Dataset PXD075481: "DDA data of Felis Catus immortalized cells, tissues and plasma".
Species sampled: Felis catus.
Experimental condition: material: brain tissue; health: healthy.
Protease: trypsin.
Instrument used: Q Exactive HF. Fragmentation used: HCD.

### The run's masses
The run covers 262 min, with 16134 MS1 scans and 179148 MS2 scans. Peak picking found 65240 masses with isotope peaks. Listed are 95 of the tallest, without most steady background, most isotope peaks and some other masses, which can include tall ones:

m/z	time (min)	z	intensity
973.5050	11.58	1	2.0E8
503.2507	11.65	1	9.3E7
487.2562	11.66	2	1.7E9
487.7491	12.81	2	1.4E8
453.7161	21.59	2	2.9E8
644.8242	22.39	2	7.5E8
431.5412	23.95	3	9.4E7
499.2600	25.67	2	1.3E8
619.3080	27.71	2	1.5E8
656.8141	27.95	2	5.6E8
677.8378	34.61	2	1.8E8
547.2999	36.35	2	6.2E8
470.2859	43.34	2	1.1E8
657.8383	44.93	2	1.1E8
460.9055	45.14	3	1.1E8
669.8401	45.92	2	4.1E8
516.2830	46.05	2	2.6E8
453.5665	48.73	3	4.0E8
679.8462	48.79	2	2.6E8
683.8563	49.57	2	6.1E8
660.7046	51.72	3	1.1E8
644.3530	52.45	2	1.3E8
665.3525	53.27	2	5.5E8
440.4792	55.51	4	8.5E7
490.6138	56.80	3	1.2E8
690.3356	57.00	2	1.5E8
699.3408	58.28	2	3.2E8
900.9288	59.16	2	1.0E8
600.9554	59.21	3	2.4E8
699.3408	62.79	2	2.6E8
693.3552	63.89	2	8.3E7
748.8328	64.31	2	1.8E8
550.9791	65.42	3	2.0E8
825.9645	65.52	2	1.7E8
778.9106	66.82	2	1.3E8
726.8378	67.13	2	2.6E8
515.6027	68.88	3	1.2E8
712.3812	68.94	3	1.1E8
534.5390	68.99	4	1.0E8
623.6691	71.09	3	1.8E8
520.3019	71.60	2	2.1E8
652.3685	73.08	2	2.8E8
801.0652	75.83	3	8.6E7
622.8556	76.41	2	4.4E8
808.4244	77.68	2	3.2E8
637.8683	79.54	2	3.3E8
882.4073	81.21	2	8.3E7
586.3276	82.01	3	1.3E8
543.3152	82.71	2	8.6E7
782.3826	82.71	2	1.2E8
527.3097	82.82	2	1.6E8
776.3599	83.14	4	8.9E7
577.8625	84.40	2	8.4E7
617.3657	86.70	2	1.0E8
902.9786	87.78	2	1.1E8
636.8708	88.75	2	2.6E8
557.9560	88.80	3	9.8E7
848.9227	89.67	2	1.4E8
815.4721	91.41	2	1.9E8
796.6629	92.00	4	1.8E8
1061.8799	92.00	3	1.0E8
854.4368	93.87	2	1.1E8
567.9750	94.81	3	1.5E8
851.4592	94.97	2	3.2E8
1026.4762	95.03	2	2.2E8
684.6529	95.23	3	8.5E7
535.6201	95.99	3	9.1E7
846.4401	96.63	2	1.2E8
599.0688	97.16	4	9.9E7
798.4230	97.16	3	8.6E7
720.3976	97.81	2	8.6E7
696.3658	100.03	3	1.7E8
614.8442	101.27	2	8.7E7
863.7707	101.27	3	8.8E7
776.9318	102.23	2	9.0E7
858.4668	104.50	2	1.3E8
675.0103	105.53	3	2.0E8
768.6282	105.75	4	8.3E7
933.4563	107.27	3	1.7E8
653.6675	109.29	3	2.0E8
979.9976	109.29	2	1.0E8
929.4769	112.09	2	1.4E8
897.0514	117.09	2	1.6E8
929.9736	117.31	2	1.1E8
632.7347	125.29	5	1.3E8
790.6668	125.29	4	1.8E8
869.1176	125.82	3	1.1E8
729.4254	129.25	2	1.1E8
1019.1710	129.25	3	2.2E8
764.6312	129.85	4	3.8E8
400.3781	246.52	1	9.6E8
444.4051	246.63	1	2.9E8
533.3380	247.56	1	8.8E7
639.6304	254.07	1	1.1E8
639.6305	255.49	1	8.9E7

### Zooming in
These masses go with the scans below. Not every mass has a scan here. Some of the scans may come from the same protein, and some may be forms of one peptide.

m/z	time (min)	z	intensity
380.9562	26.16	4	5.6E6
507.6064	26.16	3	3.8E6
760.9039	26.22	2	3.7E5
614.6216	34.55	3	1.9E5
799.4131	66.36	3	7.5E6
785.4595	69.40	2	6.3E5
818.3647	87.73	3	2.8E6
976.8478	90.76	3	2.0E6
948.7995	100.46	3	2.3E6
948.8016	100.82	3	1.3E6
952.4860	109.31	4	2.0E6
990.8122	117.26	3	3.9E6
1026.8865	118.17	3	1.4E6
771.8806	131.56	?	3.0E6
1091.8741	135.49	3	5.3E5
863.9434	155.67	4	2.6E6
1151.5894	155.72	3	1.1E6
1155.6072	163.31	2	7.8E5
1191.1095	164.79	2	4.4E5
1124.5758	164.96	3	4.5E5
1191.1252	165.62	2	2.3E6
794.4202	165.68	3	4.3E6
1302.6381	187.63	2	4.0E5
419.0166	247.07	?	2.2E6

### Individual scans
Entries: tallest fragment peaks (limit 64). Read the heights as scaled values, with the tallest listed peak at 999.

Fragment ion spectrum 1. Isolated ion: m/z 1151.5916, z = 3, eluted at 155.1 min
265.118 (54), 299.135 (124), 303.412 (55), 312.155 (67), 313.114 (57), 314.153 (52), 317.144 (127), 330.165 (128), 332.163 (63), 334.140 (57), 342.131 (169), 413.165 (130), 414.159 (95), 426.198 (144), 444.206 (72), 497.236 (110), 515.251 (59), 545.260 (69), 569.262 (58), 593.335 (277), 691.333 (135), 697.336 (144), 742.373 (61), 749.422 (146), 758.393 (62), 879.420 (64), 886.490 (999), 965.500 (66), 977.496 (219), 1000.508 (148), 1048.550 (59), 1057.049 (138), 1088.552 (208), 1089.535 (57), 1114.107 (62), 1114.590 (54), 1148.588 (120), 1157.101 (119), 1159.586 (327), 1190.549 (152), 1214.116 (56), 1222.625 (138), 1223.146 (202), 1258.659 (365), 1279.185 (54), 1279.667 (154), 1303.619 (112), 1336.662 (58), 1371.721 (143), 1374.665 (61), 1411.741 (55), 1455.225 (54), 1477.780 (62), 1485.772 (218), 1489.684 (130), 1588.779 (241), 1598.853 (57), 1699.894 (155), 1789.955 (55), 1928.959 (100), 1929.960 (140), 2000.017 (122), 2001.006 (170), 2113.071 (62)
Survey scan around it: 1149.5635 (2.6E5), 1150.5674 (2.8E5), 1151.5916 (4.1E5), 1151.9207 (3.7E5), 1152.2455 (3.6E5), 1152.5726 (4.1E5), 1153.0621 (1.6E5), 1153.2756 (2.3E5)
Top hit: LDTNTSTYLMSLLANDTLNIVASDHRPFTTK
Posterior probability: 99%
From: Amidohydrolase-related domain-containing protein (DPYSL5, A0ABI7XGR0)
Assigned peaks:
- y5, 593.335
- y6 +R, 749.422
- y7 +H, 886.490
- y9 +SD, 1088.552
- y10 +A, 1159.586
- y11 +V, 1258.659
- y12 +I, 1371.721
- y13 +N, 1485.772
- y14 +L, 1598.853
- y15 +T, 1699.894
- y17 +ND, 1928.959
- y18 +A, 2000.017
- y18^2, 1000.508
- y19 +L, 2113.071
- y19^2, 1057.049
- y21^2 +SL, 1157.101
- y22^2 +M, 1222.625
- y23^2 +L, 1279.185
- b3 +LDT, 330.165
- b4 +N, 444.206
- b5 +T, 545.260
- y19-17^2, 1048.550
- y21-17^2, 1148.588
- y22-17^2, 1214.116
- b3-18, 312.155
- b4-18, 426.198
- internal TY, 265.118
- internal TNT-18, 299.135
- internal LMS-18, 314.153
- internal TNT, 317.144
- internal LMS, 332.163
- y17 M+1, 1929.960
- y18 M+1, 2001.006

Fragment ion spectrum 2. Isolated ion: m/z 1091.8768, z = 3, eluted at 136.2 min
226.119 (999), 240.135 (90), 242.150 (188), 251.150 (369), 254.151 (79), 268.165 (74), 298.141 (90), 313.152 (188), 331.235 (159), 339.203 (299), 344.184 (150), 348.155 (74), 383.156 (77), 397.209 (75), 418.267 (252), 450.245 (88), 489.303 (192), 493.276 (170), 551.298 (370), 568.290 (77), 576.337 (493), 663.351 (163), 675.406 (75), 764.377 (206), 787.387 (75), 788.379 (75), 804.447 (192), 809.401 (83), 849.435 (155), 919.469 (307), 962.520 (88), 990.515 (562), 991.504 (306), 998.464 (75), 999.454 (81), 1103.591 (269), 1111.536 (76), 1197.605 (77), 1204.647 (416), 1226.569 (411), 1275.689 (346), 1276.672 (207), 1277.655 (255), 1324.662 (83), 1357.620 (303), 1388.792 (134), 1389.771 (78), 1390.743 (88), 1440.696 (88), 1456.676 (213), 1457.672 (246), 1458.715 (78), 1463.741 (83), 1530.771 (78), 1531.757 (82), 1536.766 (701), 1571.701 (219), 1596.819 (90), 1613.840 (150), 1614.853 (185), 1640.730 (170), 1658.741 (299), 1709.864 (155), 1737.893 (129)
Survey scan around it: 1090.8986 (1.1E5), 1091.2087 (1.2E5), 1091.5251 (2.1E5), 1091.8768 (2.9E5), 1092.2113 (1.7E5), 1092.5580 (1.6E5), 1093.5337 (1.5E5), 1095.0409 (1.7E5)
Top hit: [Acetyl]-AAYPYRPGPGAGPAGGAALPDQSFLWNVFQR
Posterior probability: 90%
From: EF-hand domain-containing protein (ABHD5, A0ABI7VPP0)
Assigned peaks:
- y3 +FQR, 450.245
- y5 +NV, 663.351
- y6 +W, 849.435
- y7 +L, 962.520
- y10 +QSF, 1324.662
- y12 +PD, 1536.766
- y28^2, 1463.741
- b3 +[Acetyl]-AAY, 348.155
- b6 +PYR, 764.377
- b19, 1737.893
- b9-17, 998.464
- a19, 1709.864

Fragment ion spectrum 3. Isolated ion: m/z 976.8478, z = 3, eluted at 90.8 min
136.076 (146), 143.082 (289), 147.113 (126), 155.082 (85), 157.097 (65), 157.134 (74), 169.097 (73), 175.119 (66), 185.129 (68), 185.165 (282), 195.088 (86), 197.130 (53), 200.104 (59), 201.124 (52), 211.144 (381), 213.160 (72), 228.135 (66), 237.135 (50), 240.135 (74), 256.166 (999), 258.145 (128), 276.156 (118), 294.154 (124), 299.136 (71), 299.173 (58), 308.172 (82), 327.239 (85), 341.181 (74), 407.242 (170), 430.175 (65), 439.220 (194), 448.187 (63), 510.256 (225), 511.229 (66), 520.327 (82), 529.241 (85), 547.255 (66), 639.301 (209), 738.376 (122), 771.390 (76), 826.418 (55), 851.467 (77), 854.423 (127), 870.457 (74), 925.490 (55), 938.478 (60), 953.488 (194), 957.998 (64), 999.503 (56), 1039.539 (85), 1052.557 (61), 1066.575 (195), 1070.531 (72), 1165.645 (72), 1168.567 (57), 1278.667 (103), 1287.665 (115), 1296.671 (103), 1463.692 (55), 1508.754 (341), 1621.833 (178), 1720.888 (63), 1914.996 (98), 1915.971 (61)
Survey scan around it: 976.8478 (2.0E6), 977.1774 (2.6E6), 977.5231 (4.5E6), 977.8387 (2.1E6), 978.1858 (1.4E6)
Top hit: AALVGGTTMVIGHVLPDKETSLVEAYEK
Posterior probability: 99%
From: Amidohydrolase-related domain-containing protein (DPYSL5, A0ABI7XGR0)
Assigned peaks:
- y1 +K, 147.113
- y2 +E, 276.156
- y3 +Y, 439.220
- y4 +A, 510.256
- y5 +E, 639.301
- y6 +V, 738.376
- y8 +SL, 938.478
- y9 +T, 1039.539
- y10 +E, 1168.567
- y11 +K, 1296.671
- y13 +PD, 1508.754
- y14 +L, 1621.833
- y15 +V, 1720.888
- y17 +GH, 1914.996
- y17^2, 957.998
- y24^2, 1287.665
- b2 +AA, 143.082
- b3 +L, 256.166
- y2-18, 258.145
- y11-18, 1278.667
- internal VG, 157.097
- internal AL-28, 157.134
- internal AL, 185.129
- internal LV-28, 185.165
- internal GH, 195.088
- internal SL, 201.124
- internal LP, 211.144
- internal LV, 213.160
- internal HV, 237.135
- internal GHV, 294.154
- internal IGH, 308.172
- internal PDK, 341.181
- internal VIGH, 407.242
- Y immonium, 136.076

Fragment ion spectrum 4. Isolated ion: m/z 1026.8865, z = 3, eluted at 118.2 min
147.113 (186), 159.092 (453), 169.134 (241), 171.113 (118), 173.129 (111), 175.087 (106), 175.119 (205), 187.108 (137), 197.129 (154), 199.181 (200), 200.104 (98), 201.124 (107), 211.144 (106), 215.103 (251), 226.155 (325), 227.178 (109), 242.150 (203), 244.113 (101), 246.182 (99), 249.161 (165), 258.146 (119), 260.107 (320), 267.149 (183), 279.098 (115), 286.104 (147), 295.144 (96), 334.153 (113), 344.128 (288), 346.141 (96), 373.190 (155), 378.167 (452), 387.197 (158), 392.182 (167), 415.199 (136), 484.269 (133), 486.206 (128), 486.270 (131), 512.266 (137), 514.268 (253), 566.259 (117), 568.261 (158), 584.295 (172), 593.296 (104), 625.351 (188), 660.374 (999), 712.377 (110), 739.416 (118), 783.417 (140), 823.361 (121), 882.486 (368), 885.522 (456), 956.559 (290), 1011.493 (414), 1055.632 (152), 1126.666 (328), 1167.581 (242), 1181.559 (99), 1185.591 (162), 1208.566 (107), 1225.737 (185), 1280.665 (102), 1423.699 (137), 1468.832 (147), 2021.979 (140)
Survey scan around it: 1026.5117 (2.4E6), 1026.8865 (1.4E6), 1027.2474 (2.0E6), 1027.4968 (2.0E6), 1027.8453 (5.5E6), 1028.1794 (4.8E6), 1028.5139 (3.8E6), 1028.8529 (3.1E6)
Top hit: LFNHLSAVSESIQALGWVAVAPKPGPYVK
Posterior probability: 99%
From: Adenylyl cyclase-associated protein (CAP1, A0ABI8AJ08)
Assigned peaks:
- y1 +K, 147.113
- y2 +V, 246.182
- y6, 660.374
- y8 +PK, 885.522
- y9 +A, 956.559
- y10 +V, 1055.632
- y11 +A, 1126.666
- y12 +V, 1225.737
- y14 +GW, 1468.832
- b4, 512.266
- b5 +L, 625.351
- b6 +S, 712.377
- b7 +A, 783.417
- b8 +V, 882.486
- b11 +SES, 1185.591
- b11^2, 593.296
- b11-18, 1167.581
- b11-18^2, 584.295
- b12-18, 1280.665
- a4, 484.269
- internal AV, 171.113
- internal LS-28, 173.129
- internal VS, 187.108
- internal QA, 200.104
- internal LS, 201.124
- internal PK, 226.155
- internal IQ, 242.150
- internal SAV, 258.146
- internal PGPY, 415.199
- internal PGPYV, 514.268
- W immonium, 159.092
Likely interfering peptide: VDYIMQLPVPMDAALNKEELLEYEEK, 3+, precursor 1027.50. Ions: b2 215.103, b3 378.167, y4 568.261, y9 1181.559, y11 1423.699, y17 2021.979

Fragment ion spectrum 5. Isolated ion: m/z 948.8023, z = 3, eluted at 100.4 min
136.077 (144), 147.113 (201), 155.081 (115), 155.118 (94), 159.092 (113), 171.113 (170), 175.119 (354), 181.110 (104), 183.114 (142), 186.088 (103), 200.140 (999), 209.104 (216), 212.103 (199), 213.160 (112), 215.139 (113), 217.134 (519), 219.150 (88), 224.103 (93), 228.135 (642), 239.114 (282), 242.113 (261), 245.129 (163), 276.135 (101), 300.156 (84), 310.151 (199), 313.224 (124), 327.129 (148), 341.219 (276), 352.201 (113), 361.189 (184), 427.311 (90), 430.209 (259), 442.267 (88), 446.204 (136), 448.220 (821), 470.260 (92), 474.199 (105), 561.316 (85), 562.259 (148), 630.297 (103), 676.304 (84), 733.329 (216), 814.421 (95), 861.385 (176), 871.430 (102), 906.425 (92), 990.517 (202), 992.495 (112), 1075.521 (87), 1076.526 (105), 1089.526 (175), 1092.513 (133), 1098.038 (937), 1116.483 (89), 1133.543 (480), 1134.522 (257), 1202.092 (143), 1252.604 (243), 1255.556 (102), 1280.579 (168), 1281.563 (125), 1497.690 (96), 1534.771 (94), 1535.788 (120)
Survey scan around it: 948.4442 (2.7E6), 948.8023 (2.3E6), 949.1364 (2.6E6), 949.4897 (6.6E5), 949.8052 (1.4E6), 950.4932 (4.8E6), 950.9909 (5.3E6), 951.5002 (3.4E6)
Top hit: NIITHAPNLENIELYWNSYNNRR
Posterior probability: 90%
From: NDRG family member 2 (NDRG2, A0ABI7Y0K3)
Assigned peaks:
- y1 +R, 175.119
- y13^2, 871.430
- y15^2 +LE, 992.495
- y17^2 +PN, 1098.038
- y18^2 +A, 1133.543
- y19^2 +H, 1202.092
- y20^2 +T, 1252.604
- b2 +NI, 228.135
- b3 +I, 341.219
- b4 +T, 442.267
- y7-17, 906.425
- y8-17, 1092.513
- y9-17, 1255.556
- y11-17, 1497.690
- y17-17^2, 1089.526
- b5-18, 561.316
- a2, 200.140
- a3, 313.224
- internal HA-28, 181.110
- internal HA, 209.104
- internal PN, 212.103
- internal IT, 215.139
- internal TH, 239.114
- internal THA, 310.151
- internal ITH, 352.201
- internal LENI, 470.260
- Y immonium, 136.077
- W immonium, 159.092

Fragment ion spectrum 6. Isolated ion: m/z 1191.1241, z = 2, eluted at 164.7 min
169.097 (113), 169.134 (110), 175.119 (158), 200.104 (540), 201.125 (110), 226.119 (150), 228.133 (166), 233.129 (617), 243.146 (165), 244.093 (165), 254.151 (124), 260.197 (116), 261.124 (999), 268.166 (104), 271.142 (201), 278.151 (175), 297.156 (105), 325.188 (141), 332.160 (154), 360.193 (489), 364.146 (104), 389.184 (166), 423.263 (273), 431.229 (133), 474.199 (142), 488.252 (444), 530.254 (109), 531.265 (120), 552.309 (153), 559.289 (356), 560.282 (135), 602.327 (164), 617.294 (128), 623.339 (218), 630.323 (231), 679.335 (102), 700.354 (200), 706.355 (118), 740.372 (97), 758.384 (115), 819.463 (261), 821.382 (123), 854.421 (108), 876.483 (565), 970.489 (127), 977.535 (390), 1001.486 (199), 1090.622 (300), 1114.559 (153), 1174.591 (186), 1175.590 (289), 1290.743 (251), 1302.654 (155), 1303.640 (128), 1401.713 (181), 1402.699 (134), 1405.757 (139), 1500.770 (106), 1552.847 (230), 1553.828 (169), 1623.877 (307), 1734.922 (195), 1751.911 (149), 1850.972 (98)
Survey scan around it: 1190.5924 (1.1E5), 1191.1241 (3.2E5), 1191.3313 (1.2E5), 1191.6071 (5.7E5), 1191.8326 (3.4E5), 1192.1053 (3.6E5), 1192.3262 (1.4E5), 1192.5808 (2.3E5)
Top hit: AGAAPYVQAFDSLLTGPVAEYLK
Posterior probability: 99%
From: Adenylyl cyclase-associated protein (CAP1, A0ABI8AJ08)
Assigned peaks:
- y2 +LK, 260.197
- y3 +Y, 423.263
- y4 +E, 552.309
- y5 +A, 623.339
- y7 +PV, 819.463
- y8 +G, 876.483
- y9 +T, 977.535
- y10 +L, 1090.622
- y12 +SL, 1290.743
- y13 +D, 1405.757
- y14 +F, 1552.847
- y15 +A, 1623.877
- y16 +Q, 1751.911
- y17 +V, 1850.972
- b3 +AGA, 200.104
- b4 +A, 271.142
- b6 +PY, 531.265
- b7 +V, 630.323
- b8 +Q, 758.384
- y16-17, 1734.922
- b8-18, 740.372
- a4, 243.146
- internal GPV, 254.151
- internal PVA, 268.166
- internal GAAP, 297.156
- internal GPVA, 325.188
- internal APY, 332.160
- internal PYV, 360.193
- internal APYV, 431.229
- internal PYVQ, 488.252
- internal PYVQA, 559.289
- internal PYVQAF, 706.355

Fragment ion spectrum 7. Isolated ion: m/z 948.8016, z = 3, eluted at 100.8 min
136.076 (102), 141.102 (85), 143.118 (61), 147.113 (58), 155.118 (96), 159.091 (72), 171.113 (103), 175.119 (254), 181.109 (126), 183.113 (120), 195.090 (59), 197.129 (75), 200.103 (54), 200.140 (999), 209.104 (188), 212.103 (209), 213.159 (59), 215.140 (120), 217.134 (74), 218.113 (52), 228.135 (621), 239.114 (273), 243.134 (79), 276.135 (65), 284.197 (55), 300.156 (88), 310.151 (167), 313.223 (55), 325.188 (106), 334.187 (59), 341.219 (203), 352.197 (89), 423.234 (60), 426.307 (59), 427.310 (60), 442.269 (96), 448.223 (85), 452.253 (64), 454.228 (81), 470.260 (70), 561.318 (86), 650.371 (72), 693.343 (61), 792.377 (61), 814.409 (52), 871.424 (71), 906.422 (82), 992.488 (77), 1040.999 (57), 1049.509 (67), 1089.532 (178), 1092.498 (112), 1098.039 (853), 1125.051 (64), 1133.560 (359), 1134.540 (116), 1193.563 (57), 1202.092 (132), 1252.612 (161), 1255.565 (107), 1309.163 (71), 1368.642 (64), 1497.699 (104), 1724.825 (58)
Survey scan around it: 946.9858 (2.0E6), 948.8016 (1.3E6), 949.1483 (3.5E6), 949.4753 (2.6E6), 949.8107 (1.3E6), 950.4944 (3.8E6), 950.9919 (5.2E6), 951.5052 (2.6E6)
The same precursor as scan 5 and at about the same time. Recurring here: that scan's b4, y1, y13^2, y15^2, y17^2, y18^2, y19^2 and y20^2.
Top hit: NIITHAPNLENIELYWNSYNNRR
Posterior probability: 99%
From: NDRG family member 2 (NDRG2, A0ABI7Y0K3)
Assigned peaks:
- y1 +R, 175.119
- y10^2, 693.343
- y12^2 +IE, 814.409
- y13^2 +N, 871.424
- y15^2 +LE, 992.488
- y16^2 +N, 1049.509
- y17^2 +P, 1098.039
- y18^2 +A, 1133.560
- y19^2 +H, 1202.092
- y20^2 +T, 1252.612
- y21^2 +I, 1309.163
- b2 +NI, 228.135
- b3 +I, 341.219
- b4 +T, 442.269
- b6 +HA, 650.371
- y6-17, 792.377
- y7-17, 906.422
- y8-17, 1092.498
- y9-17, 1255.565
- y10-17, 1368.642
- y11-17, 1497.699
- y13-17, 1724.825
- y16-17^2, 1040.999
- y17-17^2, 1089.532
- y18-17^2, 1125.051
- y19-17^2, 1193.563
- b5-18, 561.318
- a2, 200.140
- a3, 313.223
- internal HA-28, 181.109
- internal IT-18, 197.129
- internal HA, 209.104
- internal PN, 212.103
- internal IT, 215.140
- internal TH, 239.114
- internal LE, 243.134
- internal THA, 310.151
- internal PNL, 325.188
- internal ITH-18, 334.187
- internal ITH, 352.197
- internal ITHA, 423.234
- internal LENI, 470.260
- Y immonium, 136.076
- W immonium, 159.091

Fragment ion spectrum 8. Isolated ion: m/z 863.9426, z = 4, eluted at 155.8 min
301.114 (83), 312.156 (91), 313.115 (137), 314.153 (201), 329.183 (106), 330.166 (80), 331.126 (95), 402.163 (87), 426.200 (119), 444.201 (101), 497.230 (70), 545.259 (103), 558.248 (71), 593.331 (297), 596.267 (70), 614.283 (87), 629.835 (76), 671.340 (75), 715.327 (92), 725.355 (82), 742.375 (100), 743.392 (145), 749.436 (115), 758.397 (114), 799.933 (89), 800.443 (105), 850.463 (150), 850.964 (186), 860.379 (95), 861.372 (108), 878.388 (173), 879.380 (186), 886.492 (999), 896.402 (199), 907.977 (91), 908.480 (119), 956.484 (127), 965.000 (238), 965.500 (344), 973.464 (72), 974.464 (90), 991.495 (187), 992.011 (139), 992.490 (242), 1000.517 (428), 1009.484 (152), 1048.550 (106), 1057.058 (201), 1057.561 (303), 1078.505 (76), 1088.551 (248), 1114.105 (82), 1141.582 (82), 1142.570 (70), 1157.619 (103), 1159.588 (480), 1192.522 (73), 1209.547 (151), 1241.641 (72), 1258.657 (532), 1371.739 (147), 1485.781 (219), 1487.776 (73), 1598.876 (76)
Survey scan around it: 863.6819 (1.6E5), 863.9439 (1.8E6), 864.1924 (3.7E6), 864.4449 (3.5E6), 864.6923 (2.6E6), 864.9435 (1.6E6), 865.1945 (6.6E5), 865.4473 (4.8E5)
Same neutral mass as scan 1, in a different charge state. Shared peaks include scan 1's y9, y10, y11, y12, y13, y14, y18^2 and y19^2.
Top hit: LDTNTSTYLMSLLANDTLNIVASDHRPFTTK
Posterior probability: 99%
From: Amidohydrolase-related domain-containing protein (DPYSL5, A0ABI7XGR0)
Assigned peaks:
- y5, 593.331
- y6 +R, 749.436
- y7 +H, 886.492
- y9 +SD, 1088.551
- y10 +A, 1159.588
- y11 +V, 1258.657
- y11^2, 629.835
- y12 +I, 1371.739
- y13 +N, 1485.781
- y13^2, 743.392
- y14 +L, 1598.876
- y14^2, 799.933
- y15^2 +T, 850.463
- y16^2 +D, 907.977
- y17^2 +N, 965.000
- y18^2 +A, 1000.517
- y19^2 +L, 1057.058
- b3 +LDT, 330.166
- b5 +NT, 545.259
- b8 +STY, 896.402
- b9 +L, 1009.484
- y10-18, 1141.582
- y10-17, 1142.570
- y11-17, 1241.641
- y17-17^2, 956.484
- y18-17^2, 992.011
- y19-17^2, 1048.550
- b3-18, 312.156
- b4-18, 426.200
- b6-18, 614.283
- b7-18, 715.327
- b8-18, 878.388
- b8-17, 879.380
- b11-18, 1209.547
- internal AND, 301.114
- internal DTN-18, 313.115
- internal TLN, 329.183
- internal DTN, 331.126
- internal ANDT, 402.163
- y15^2 M+1, 850.964
- y16^2 M+1, 908.480
- y17^2 M+1, 965.500
- y19^2 M+1, 1057.561

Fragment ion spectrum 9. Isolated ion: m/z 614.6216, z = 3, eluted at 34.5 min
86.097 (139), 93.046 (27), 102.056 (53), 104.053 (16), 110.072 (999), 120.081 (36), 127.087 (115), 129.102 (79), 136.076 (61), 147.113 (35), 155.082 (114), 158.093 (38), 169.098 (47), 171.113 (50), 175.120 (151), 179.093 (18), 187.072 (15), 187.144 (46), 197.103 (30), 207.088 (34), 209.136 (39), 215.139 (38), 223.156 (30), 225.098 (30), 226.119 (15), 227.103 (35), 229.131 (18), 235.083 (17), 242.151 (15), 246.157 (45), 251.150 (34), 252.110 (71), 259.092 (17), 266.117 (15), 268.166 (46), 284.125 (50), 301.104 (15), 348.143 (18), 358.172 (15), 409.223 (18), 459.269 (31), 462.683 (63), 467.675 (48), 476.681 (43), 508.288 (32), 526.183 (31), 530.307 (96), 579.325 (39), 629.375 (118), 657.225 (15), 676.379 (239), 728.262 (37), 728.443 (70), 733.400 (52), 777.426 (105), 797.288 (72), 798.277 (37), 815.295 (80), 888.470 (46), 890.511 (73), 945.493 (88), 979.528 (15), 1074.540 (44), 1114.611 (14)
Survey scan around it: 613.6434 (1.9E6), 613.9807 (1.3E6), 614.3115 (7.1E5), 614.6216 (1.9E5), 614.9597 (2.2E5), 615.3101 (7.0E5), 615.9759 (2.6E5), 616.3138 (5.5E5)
Top hit: HNNC[Carbamidomethyl]MASHLTPAVYAR
Posterior probability: 99%
From: Creatine kinase U-type, mitochondrial (CKMT1B, A0ABI8ACG5)
Assigned peaks:
- y1 +R, 175.120
- y2 +A, 246.157
- y3 +Y, 409.223
- y4 +V, 508.288
- y5 +A, 579.325
- y6 +P, 676.379
- y7 +T, 777.426
- y8 +L, 890.511
- y10 +SH, 1114.611
- b2 +HN, 252.110
- b4 +NC[Carbamidomethyl], 526.183
- b5 +M, 657.225
- b6 +A, 728.262
- b7 +S, 815.295
- b8^2 +H, 476.681
- y1-17, 158.093
- y2-17, 229.131
- b2-17, 235.083
- b3-18, 348.143
- b7-18, 797.288
- b8-18^2, 467.675
- internal PA, 169.098
- internal AV, 171.113
- internal LT-28, 187.144
- internal SH-28, 197.103
- internal SH-18, 207.088
- internal LT, 215.139
- internal HL-28, 223.156
- internal SH, 225.098
- internal HL, 251.150
- internal PAV, 268.166
- L/I immonium, 86.097
- M immonium, 104.053
- H immonium, 110.072
- Y immonium, 136.076

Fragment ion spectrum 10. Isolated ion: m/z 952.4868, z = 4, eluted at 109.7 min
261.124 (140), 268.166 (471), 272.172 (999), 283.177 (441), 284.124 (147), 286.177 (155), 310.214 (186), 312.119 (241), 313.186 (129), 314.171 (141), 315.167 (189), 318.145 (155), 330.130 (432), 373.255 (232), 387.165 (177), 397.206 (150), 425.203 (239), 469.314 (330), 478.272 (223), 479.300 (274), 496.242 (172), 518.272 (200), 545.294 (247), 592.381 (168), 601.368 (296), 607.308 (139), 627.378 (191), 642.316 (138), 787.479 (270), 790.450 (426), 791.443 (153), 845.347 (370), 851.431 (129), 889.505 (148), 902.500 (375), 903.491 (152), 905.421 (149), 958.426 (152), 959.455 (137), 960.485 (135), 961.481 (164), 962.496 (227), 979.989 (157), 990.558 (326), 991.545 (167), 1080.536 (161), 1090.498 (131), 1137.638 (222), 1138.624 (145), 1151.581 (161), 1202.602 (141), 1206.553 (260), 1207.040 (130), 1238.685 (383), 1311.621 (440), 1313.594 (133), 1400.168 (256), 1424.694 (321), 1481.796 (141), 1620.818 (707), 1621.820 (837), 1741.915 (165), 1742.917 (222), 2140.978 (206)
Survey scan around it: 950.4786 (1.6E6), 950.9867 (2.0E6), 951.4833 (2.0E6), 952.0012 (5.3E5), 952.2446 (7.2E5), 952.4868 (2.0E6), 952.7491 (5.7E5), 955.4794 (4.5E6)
Top hit: EAELAAGILLDQGQTHSVETPYGSVTFTVYGTPKPK with an M+2 precursor
Posterior probability: 60%
Other contenders: EAELAAGILLDQ[Deamidated]GQTHSVETPYGSVTFTVYGTPKPK with an M+1 precursor 15%; EAELAAGILLDQGQ[Deamidated]THSVETPYGSVTFTVYGTPKPK with an M+1 precursor 15%
Either deamidation, or the instrument picked a heavier isotope.
From: NDRG family member 2 (NDRG2, A0ABI7Y0K3)
Assigned peaks (best match):
- y4, 469.314
- y6 +GT, 627.378
- y7 +Y, 790.450
- y8 +V, 889.505
- y9 +T, 990.558
- y10 +F, 1137.638
- y11 +T, 1238.685
- y14 +GSV, 1481.796
- y16 +PY, 1741.915
- b3 +EAE, 330.130
- b7, 642.316
- b3-18, 312.119
- b4-18, 425.203
- b5-18, 496.242
- internal LAAG, 313.186
- internal AEL, 314.171
- internal PYG, 318.145
- y16 M+1, 1742.917

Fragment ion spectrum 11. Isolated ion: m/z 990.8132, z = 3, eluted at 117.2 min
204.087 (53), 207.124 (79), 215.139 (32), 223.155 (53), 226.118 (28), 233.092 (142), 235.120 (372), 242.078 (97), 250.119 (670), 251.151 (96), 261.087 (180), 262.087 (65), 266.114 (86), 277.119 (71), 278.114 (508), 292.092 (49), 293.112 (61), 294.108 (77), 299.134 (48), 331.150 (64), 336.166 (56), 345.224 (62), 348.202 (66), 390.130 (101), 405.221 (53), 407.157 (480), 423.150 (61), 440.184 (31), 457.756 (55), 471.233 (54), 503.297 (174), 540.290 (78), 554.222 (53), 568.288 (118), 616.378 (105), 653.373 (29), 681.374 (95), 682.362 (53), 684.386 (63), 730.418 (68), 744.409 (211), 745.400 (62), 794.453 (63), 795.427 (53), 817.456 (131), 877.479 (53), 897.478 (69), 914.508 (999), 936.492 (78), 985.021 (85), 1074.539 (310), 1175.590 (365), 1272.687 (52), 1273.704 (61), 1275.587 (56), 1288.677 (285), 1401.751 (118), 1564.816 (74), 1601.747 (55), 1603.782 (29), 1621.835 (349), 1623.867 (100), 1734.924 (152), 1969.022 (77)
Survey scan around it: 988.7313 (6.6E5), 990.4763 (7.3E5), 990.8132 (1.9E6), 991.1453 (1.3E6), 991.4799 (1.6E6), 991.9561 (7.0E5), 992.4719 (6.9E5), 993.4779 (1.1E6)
Top hit: NYEFM[Oxidation]WNPHLGYILTC[Carbamidomethyl]PSNLGTGLR with an M+1 precursor
Posterior probability: 90%
From: Creatine kinase B-type (CKB, A0ABI7XBY7)
Assigned peaks:
- y3 +GLR, 345.224
- y5 +GT, 503.297
- y6 +L, 616.378
- y7 +N, 730.418
- y8 +S, 817.456
- y9 +P, 914.508
- y9^2, 457.756
- y10 +C[Carbamidomethyl], 1074.539
- y11 +T, 1175.590
- y12 +L, 1288.677
- y13 +I, 1401.751
- y14 +Y, 1564.816
- y15 +G, 1621.835
- y16 +L, 1734.924
- y17^2 +H, 936.492
- y18 +P, 1969.022
- y18^2, 985.021
- b2 +NY, 278.114
- b3 +E, 407.157
- b4 +F, 554.222
- y9-17, 897.478
- b2-17, 261.087
- b3-17, 390.130
- a2, 250.119
- internal PH-28, 207.124
- internal LT, 215.139
- internal HL-28, 223.155
- internal PH, 235.120
- internal HL, 251.151
- internal TC[Carbamidomethyl], 262.087
- internal EF, 277.119
- internal YE, 293.112
- internal PSN, 299.134
- internal PHL, 348.202
- internal YEF, 440.184
- internal HLGY, 471.233
- internal PHLGY, 568.288
- internal PHLGYI, 681.374

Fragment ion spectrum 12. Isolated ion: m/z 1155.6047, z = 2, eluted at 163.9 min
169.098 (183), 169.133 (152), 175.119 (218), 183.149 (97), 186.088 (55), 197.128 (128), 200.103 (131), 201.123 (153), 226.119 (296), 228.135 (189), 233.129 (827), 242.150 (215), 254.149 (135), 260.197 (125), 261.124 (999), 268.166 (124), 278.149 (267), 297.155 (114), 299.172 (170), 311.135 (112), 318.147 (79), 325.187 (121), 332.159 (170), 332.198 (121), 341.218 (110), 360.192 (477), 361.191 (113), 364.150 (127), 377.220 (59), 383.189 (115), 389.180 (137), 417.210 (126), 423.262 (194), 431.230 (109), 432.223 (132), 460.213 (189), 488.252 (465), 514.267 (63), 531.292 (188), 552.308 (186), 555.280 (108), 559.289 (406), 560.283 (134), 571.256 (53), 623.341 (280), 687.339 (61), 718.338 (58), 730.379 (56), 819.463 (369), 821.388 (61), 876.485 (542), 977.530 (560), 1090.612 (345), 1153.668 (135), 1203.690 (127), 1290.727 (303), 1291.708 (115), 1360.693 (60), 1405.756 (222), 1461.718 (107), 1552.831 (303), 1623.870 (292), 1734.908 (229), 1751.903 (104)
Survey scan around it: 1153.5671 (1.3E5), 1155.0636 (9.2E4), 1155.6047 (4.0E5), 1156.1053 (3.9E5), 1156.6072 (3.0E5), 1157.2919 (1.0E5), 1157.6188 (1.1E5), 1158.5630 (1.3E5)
Against scan 6, this peptide measures about 71.04 Da lighter. Shared peaks include that scan's y8, y9, y10, y12, y13, y14, y15 and y16. Moved by the same mass: that scan's b4 to 200.103 (b3 here), b7 to 559.289 (b6 here), b8 to 687.339 (b7 here).
Top hit: GAAPYVQAFDSLLTGPVAEYLK
Posterior probability: 99%
From: Adenylyl cyclase-associated protein (CAP1, A0ABI8AJ08)
Assigned peaks:
- y2 +LK, 260.197
- y3 +Y, 423.262
- y4 +E, 552.308
- y5 +A, 623.341
- y7 +PV, 819.463
- y8 +G, 876.485
- y9 +T, 977.530
- y10 +L, 1090.612
- y11 +L, 1203.690
- y12 +S, 1290.727
- y13 +D, 1405.756
- y14 +F, 1552.831
- y15 +A, 1623.870
- y16 +Q, 1751.903
- b3 +GAA, 200.103
- b4 +P, 297.155
- b5 +Y, 460.213
- b6 +V, 559.289
- b7 +Q, 687.339
- y16-17, 1734.908
- a5, 432.223
- a6, 531.292
- internal GPV, 254.149
- internal PVA, 268.166
- internal VQA, 299.172
- internal GPVA, 325.187
- internal APY, 332.159
- internal PYV, 360.192
- internal AEY, 364.150
- internal APYV, 431.230
- internal PYVQ, 488.252

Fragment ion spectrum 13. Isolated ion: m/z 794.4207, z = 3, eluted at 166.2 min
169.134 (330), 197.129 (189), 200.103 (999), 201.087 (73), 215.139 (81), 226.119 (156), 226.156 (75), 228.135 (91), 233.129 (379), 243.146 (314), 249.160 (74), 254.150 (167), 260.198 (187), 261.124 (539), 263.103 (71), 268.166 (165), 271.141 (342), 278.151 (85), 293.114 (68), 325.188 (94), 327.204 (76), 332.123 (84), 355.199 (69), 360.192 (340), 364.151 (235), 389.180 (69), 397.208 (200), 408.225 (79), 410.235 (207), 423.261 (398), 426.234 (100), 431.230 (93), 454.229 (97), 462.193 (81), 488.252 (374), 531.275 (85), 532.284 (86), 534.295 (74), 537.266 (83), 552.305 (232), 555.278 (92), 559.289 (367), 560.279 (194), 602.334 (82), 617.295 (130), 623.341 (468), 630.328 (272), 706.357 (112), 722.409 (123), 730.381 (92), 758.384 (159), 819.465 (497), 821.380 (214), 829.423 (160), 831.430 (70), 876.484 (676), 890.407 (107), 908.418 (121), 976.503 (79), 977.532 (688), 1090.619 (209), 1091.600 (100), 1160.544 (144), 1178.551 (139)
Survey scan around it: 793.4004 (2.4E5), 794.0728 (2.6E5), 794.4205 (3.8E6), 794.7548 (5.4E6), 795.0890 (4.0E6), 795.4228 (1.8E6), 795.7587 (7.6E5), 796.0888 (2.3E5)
Same neutral mass as scan 6, in a different charge state. Recurring here: scan 6's y2, y3, y4, y5, y7, y8, y9 and y10.
Top hit: AGAAPYVQAFDSLLTGPVAEYLK
Posterior probability: 99%
From: Adenylyl cyclase-associated protein (CAP1, A0ABI8AJ08)
Assigned peaks:
- y2 +LK, 260.198
- y3 +Y, 423.261
- y4 +E, 552.305
- y5 +A, 623.341
- y6 +V, 722.409
- y7 +P, 819.465
- y7^2, 410.235
- y8 +G, 876.484
- y9 +T, 977.532
- y10 +L, 1090.619
- b3 +AGA, 200.103
- b4 +A, 271.141
- b7 +PYV, 630.328
- b8 +Q, 758.384
- b9 +A, 829.423
- b12 +FDS, 1178.551
- y4-18, 534.295
- b12-18, 1160.544
- a4, 243.146
- a7, 602.334
- internal PV-28, 169.134
- internal PV, 197.129
- internal AE, 201.087
- internal LT, 215.139
- internal VQ, 228.135
- internal PY-28, 233.129
- internal GPV, 254.150
- internal PY, 261.124
- internal FD, 263.103
- internal PVA, 268.166
- internal EY, 293.114
- internal GPVA, 325.188
- internal TGPV, 355.199
- internal PYV, 360.192
- internal AEY, 364.151
- internal PVAE, 397.208
- internal APYV, 431.230
- internal PYVQ, 488.252
- internal PYVQA, 559.289
- internal PYVQAF, 706.357

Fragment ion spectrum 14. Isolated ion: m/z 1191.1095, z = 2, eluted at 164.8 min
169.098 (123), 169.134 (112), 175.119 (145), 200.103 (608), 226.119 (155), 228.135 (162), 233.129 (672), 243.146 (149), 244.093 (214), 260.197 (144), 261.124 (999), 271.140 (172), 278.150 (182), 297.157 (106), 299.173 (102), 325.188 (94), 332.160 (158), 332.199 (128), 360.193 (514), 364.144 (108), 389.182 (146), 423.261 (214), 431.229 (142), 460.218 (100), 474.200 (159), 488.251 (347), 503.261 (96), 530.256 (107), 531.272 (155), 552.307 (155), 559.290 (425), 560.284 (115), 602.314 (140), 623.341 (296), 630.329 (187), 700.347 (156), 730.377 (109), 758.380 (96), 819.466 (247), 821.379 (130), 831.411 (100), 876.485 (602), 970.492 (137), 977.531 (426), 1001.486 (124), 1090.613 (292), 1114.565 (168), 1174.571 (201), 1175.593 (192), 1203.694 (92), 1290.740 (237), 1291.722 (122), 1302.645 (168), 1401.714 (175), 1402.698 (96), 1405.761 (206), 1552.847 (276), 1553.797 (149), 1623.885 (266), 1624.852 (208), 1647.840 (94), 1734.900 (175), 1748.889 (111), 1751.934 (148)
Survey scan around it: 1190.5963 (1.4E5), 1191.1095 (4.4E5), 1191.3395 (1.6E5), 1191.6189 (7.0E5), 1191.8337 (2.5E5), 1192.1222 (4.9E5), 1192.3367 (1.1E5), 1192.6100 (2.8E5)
The same precursor as scan 6 and at about the same time. Shared peaks include scan 6's y8, y9, y10, y12, y13, y14, y15 and y16.
Top hit: AGAAPYVQAFDSLLTGPVAEYLK
Posterior probability: 99%
From: Adenylyl cyclase-associated protein (CAP1, A0ABI8AJ08)
Assigned peaks:
- y2 +LK, 260.197
- y3 +Y, 423.261
- y4 +E, 552.307
- y5 +A, 623.341
- y7 +PV, 819.466
- y8 +G, 876.485
- y9 +T, 977.531
- y10 +L, 1090.613
- y11 +L, 1203.694
- y12 +S, 1290.740
- y13 +D, 1405.761
- y14 +F, 1552.847
- y15 +A, 1623.885
- y16 +Q, 1751.934
- b3 +AGA, 200.103
- b4 +A, 271.140
- b7 +PYV, 630.329
- b8 +Q, 758.380
- y16-17, 1734.900
- a4, 243.146
- internal GAAP, 297.157
- internal VQA, 299.173
- internal GPVA, 325.188
- internal APY, 332.160
- internal PYV, 360.193
- internal APYV, 431.229
- internal PYVQ, 488.251
- internal PYVQA, 559.290

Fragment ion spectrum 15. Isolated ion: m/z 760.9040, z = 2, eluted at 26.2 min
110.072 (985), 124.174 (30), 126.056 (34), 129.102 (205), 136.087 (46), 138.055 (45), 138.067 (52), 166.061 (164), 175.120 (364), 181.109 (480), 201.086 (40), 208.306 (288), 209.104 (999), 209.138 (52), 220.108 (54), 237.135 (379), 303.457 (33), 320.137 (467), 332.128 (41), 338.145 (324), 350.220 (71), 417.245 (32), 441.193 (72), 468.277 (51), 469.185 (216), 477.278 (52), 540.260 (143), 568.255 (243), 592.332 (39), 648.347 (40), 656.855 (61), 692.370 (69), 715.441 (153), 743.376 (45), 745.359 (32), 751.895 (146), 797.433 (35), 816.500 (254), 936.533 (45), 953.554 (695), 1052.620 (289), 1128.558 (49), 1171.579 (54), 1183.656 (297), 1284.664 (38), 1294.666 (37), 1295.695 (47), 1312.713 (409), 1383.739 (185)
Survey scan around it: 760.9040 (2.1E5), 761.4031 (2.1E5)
Top hit: HAEMVHTGLKLER
Posterior probability: 99%
From: Adenylyl cyclase-associated protein (CAP1, A0ABI8AJ08)
Assigned peaks:
- y1 +R, 175.120
- y3 +LE, 417.245
- y6 +GLK, 715.441
- y7 +T, 816.500
- y8 +H, 953.554
- y8^2, 477.278
- y9 +V, 1052.620
- y10 +M, 1183.656
- y10^2, 592.332
- y11 +E, 1312.713
- y11^2, 656.855
- y12 +A, 1383.739
- y12^2, 692.370
- b2 +HA, 209.104
- b3 +E, 338.145
- b4 +M, 469.185
- b5 +V, 568.255
- y8-17, 936.533
- y8-18^2, 468.277
- y11-17, 1295.695
- y11-17^2, 648.347
- b3-18, 320.137
- a2, 181.109
- a4, 441.193
- a5, 540.260
- prec-18^2, 751.895
- internal AE, 201.086
- internal VH-28, 209.138
- internal VH, 237.135
- internal AEM, 332.128
- H immonium, 110.072

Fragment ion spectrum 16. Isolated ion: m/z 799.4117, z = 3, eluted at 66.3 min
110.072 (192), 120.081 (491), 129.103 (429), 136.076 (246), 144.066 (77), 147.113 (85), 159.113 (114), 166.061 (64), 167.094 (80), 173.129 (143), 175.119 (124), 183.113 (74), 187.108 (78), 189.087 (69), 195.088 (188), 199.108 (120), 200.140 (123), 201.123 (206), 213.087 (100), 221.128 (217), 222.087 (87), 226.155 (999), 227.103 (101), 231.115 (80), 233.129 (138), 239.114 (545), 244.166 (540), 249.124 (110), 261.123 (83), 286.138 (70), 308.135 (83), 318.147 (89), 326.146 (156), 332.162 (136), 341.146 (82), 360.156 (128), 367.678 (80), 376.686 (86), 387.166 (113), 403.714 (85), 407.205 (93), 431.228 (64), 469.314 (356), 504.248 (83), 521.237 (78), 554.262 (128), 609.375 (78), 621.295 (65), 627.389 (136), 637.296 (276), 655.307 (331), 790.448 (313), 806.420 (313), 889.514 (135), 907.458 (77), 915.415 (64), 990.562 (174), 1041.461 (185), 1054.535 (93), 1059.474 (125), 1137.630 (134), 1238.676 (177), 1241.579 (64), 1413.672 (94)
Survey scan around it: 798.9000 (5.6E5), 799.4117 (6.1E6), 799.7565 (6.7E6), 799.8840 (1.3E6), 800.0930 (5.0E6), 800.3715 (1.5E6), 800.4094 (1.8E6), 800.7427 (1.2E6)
Top hit: THSVETPYGSVTFTVYGTPKPK
Posterior probability: 99%
From: NDRG family member 2 (NDRG2, A0ABI7Y0K3)
Assigned peaks:
- y1 +K, 147.113
- y2 +P, 244.166
- y4 +PK, 469.314
- y6 +GT, 627.389
- y7 +Y, 790.448
- y8 +V, 889.514
- y9 +T, 990.562
- y10 +F, 1137.630
- y11 +T, 1238.676
- b2 +TH, 239.114
- b3 +S, 326.146
- b5 +VE, 554.262
- b6 +T, 655.307
- b7^2 +P, 376.686
- b8 +Y, 915.415
- b10 +GS, 1059.474
- y1-18, 129.103
- y2-18, 226.155
- y6-18, 609.375
- b3-18, 308.135
- b4-18, 407.205
- b6-18, 637.296
- b7-18^2, 367.678
- b10-18, 1041.461
- b10-18^2, 521.237
- b12-18, 1241.579
- b12-18^2, 621.295
- internal SV-28, 159.113
- internal VT-28, 173.129
- internal VT-18, 183.113
- internal SV, 187.108
- internal TP, 199.108
- internal VT, 201.123
- internal TF-28, 221.128
- internal TF-18, 231.115
- internal PY-28, 233.129
- internal TF, 249.124
- internal PY, 261.123
- internal PYG, 318.147
- internal PYGSV, 504.248
- H immonium, 110.072
- F immonium, 120.081
- Y immonium, 136.076

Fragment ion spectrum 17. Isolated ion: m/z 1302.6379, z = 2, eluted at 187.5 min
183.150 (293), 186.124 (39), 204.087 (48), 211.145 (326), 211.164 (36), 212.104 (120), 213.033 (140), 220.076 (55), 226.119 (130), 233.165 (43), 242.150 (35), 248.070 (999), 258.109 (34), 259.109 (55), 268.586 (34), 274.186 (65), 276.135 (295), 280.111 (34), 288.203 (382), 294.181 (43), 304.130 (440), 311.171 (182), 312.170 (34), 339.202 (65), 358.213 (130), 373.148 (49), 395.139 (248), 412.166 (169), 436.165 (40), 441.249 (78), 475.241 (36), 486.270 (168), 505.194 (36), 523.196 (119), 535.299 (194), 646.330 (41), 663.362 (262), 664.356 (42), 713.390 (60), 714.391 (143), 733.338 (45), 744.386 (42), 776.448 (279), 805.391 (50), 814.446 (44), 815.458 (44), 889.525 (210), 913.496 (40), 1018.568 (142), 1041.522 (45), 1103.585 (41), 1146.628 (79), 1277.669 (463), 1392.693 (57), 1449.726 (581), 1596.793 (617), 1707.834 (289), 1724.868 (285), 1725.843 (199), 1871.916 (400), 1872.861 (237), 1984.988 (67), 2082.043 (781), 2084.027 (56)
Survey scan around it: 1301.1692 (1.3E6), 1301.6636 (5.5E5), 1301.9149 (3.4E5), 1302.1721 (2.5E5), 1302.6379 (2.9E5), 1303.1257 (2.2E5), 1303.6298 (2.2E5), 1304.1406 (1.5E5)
Top hit: SC[Carbamidomethyl]FQPLFQFGDMQEIIQNFVR
Posterior probability: 99%
From: NDRG family member 2 (NDRG2, A0ABI7Y0K3)
Assigned peaks:
- y2 +VR, 274.186
- y4 +NF, 535.299
- y5 +Q, 663.362
- y6 +I, 776.448
- y7 +I, 889.525
- y8 +E, 1018.568
- y9 +Q, 1146.628
- y10 +M, 1277.669
- y11 +D, 1392.693
- y12 +G, 1449.726
- y13 +F, 1596.793
- y14 +Q, 1724.868
- y15 +F, 1871.916
- y16 +L, 1984.988
- y17 +P, 2082.043
- y17^2, 1041.522
- b2 +SC[Carbamidomethyl], 248.070
- b3 +F, 395.139
- b4 +Q, 523.196
- b6 +PL, 733.338
- y5-17, 646.330
- y14-17, 1707.834
- b4-18, 505.194
- a2, 220.076
- internal PL-28, 183.150
- internal PL, 211.145
- internal QP, 226.119
- internal IQ, 242.150
- internal QE, 258.109
- internal FQ, 276.135
- internal QPL, 339.202
- internal PLF, 358.213
- internal C[Carbamidomethyl]FQ, 436.165
- internal FQPL, 486.270

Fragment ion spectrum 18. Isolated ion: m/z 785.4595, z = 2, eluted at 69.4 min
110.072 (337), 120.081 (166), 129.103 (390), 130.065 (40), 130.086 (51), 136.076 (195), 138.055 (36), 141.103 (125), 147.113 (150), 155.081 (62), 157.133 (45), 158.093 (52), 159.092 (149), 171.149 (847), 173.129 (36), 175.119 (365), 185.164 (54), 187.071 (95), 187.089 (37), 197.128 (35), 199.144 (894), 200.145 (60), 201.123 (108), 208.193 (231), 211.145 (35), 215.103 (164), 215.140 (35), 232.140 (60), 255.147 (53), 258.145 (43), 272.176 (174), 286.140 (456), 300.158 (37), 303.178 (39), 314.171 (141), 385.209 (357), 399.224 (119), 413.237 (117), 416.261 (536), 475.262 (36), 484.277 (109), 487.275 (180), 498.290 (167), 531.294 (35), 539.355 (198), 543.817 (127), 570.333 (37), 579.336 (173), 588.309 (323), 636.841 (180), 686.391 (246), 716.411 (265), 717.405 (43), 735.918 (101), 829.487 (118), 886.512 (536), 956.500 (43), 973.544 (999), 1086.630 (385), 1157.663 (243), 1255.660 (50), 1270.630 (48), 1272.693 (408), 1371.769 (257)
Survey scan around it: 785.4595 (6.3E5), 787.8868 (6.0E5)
Top hit: VVVDALSGLKGDLAGR
Posterior probability: 99%
From: Creatine kinase U-type, mitochondrial (CKMT1B, A0ABI8ACG5)
Assigned peaks:
- y1 +R, 175.119
- y2 +G, 232.140
- y3 +A, 303.178
- y4 +L, 416.261
- y5 +D, 531.294
- y6 +G, 588.309
- y7 +K, 716.411
- y8 +L, 829.487
- y9 +G, 886.512
- y10 +S, 973.544
- y10^2, 487.275
- y11 +L, 1086.630
- y11^2, 543.817
- y12 +A, 1157.663
- y12^2, 579.336
- y13 +D, 1272.693
- y14 +V, 1371.769
- y15^2 +V, 735.918
- b2 +VV, 199.144
- b4 +VD, 413.237
- b5 +A, 484.277
- y1-17, 158.093
- y12-18^2, 570.333
- y13-17, 1255.660
- a2, 171.149
- internal LS-28, 173.129
- internal DA, 187.071
- internal LS, 201.123
- internal VD, 215.103
- internal LSG, 258.145
- internal VDA, 286.140
- internal DAL, 300.158
- internal VVD, 314.171
- internal VVDA, 385.209
- internal VDAL, 399.224

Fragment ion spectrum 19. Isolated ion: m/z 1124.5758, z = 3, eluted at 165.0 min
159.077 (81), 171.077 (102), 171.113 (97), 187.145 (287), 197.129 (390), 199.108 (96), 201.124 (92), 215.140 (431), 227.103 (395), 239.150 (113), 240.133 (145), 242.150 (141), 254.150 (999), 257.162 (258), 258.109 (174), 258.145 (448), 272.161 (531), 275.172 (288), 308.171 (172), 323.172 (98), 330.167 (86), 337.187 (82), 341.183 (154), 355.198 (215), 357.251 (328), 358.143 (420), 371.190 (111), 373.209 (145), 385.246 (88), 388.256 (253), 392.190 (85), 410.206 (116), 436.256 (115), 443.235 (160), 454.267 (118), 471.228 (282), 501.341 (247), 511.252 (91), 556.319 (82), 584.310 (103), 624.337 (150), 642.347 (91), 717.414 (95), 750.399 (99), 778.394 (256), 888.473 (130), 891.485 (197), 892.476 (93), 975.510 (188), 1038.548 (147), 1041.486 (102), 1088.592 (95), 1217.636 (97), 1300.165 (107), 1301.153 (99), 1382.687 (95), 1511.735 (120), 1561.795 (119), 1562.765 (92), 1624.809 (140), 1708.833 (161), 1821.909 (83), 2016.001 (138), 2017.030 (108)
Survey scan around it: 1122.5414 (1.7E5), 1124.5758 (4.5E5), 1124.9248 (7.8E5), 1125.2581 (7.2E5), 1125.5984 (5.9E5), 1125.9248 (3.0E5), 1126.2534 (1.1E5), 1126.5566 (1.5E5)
Top hit: LTGLTSSIPEMILGHLFSQEELSGNSELIQK
Posterior probability: 99%
From: NDRG family member 2 (NDRG2, A0ABI7Y0K3)
Assigned peaks:
- y2 +QK, 275.172
- y3 +I, 388.256
- y4 +L, 501.341
- y6 +SE, 717.414
- y8 +GN, 888.473
- y9 +S, 975.510
- y10 +L, 1088.592
- y11 +E, 1217.636
- y15, 1708.833
- y16 +L, 1821.909
- y18 +GH, 2016.001
- y23^2, 1300.165
- b2 +LT, 215.140
- b3 +G, 272.161
- b4 +L, 385.246
- y2-18, 257.162
- y2-17, 258.145
- b2-18, 197.129
- b3-18, 254.150
- b7-18, 642.347
- a2, 187.145
- a4, 357.251
- internal TG, 159.077
- internal GL, 171.113
- internal PE-28, 199.108
- internal SI, 201.124
- internal PE, 227.103
- internal IQ, 242.150
- internal QE, 258.109
- internal LGH, 308.171
- internal ELS, 330.167
- internal PEM, 358.143
- internal TGLT, 373.209
- internal IPEM, 471.228
- internal PEMIL, 584.310

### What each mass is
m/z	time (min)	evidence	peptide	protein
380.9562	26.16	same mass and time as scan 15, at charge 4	HAEMVHTGLKLER	CAP1
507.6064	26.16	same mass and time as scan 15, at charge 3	HAEMVHTGLKLER	CAP1
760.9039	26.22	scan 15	HAEMVHTGLKLER	CAP1
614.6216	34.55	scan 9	HNNC[Carbamidomethyl]MASHLTPAVYAR	CKMT1B
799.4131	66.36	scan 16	THSVETPYGSVTFTVYGTPKPK	NDRG2
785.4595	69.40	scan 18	VVVDALSGLKGDLAGR	CKMT1B
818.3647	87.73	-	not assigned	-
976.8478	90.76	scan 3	AALVGGTTMVIGHVLPDKETSLVEAYEK	DPYSL5
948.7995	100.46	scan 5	NIITHAPNLENIELYWNSYNNRR	NDRG2
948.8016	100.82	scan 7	NIITHAPNLENIELYWNSYNNRR	NDRG2
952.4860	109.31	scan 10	EAELAAGILLDQGQTHSVETPYGSVTFTVYGTPKPK with an M+2 precursor (uncertain)	NDRG2
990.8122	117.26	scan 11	NYEFM[Oxidation]WNPHLGYILTC[Carbamidomethyl]PSNLGTGLR with an M+1 precursor	CKB
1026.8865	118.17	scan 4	LFNHLSAVSESIQALGWVAVAPKPGPYVK	CAP1
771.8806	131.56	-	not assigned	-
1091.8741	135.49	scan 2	[Acetyl]-AAYPYRPGPGAGPAGGAALPDQSFLWNVFQR	ABHD5
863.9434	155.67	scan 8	LDTNTSTYLMSLLANDTLNIVASDHRPFTTK	DPYSL5
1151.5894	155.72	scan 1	LDTNTSTYLMSLLANDTLNIVASDHRPFTTK	DPYSL5
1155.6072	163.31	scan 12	GAAPYVQAFDSLLTGPVAEYLK	CAP1
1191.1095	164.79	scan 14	AGAAPYVQAFDSLLTGPVAEYLK	CAP1
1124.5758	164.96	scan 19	LTGLTSSIPEMILGHLFSQEELSGNSELIQK	NDRG2
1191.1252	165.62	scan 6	AGAAPYVQAFDSLLTGPVAEYLK	CAP1
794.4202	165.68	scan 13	AGAAPYVQAFDSLLTGPVAEYLK	CAP1
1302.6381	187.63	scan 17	SC[Carbamidomethyl]FQPLFQFGDMQEIIQNFVR	NDRG2
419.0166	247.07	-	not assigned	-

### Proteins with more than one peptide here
- Scans 1, 3 and 8: 2 peptides of Amidohydrolase-related domain-containing protein (DPYSL5, A0ABI7XGR0). These scans cover residues 88-115 and 302-332 of its 648 residues.
- Scans 4, 6, 12, 13, 14 and 15: 4 peptides of Adenylyl cyclase-associated protein (CAP1, A0ABI8AJ08). These scans cover residues 42-64, 76-88 and 131-159 of its 479 residues.
- Scans 5, 7, 10, 16, 17 and 19: 5 peptides of NDRG family member 2 (NDRG2, A0ABI7Y0K3). These scans cover residues 46-81, 97-117, 206-236 and 239-261 of its 419 residues.
- Scans 9 and 18: 2 peptides of Creatine kinase U-type, mitochondrial (CKMT1B, A0ABI8ACG5). These scans cover residues 59-74 and 190-205 of its 417 residues.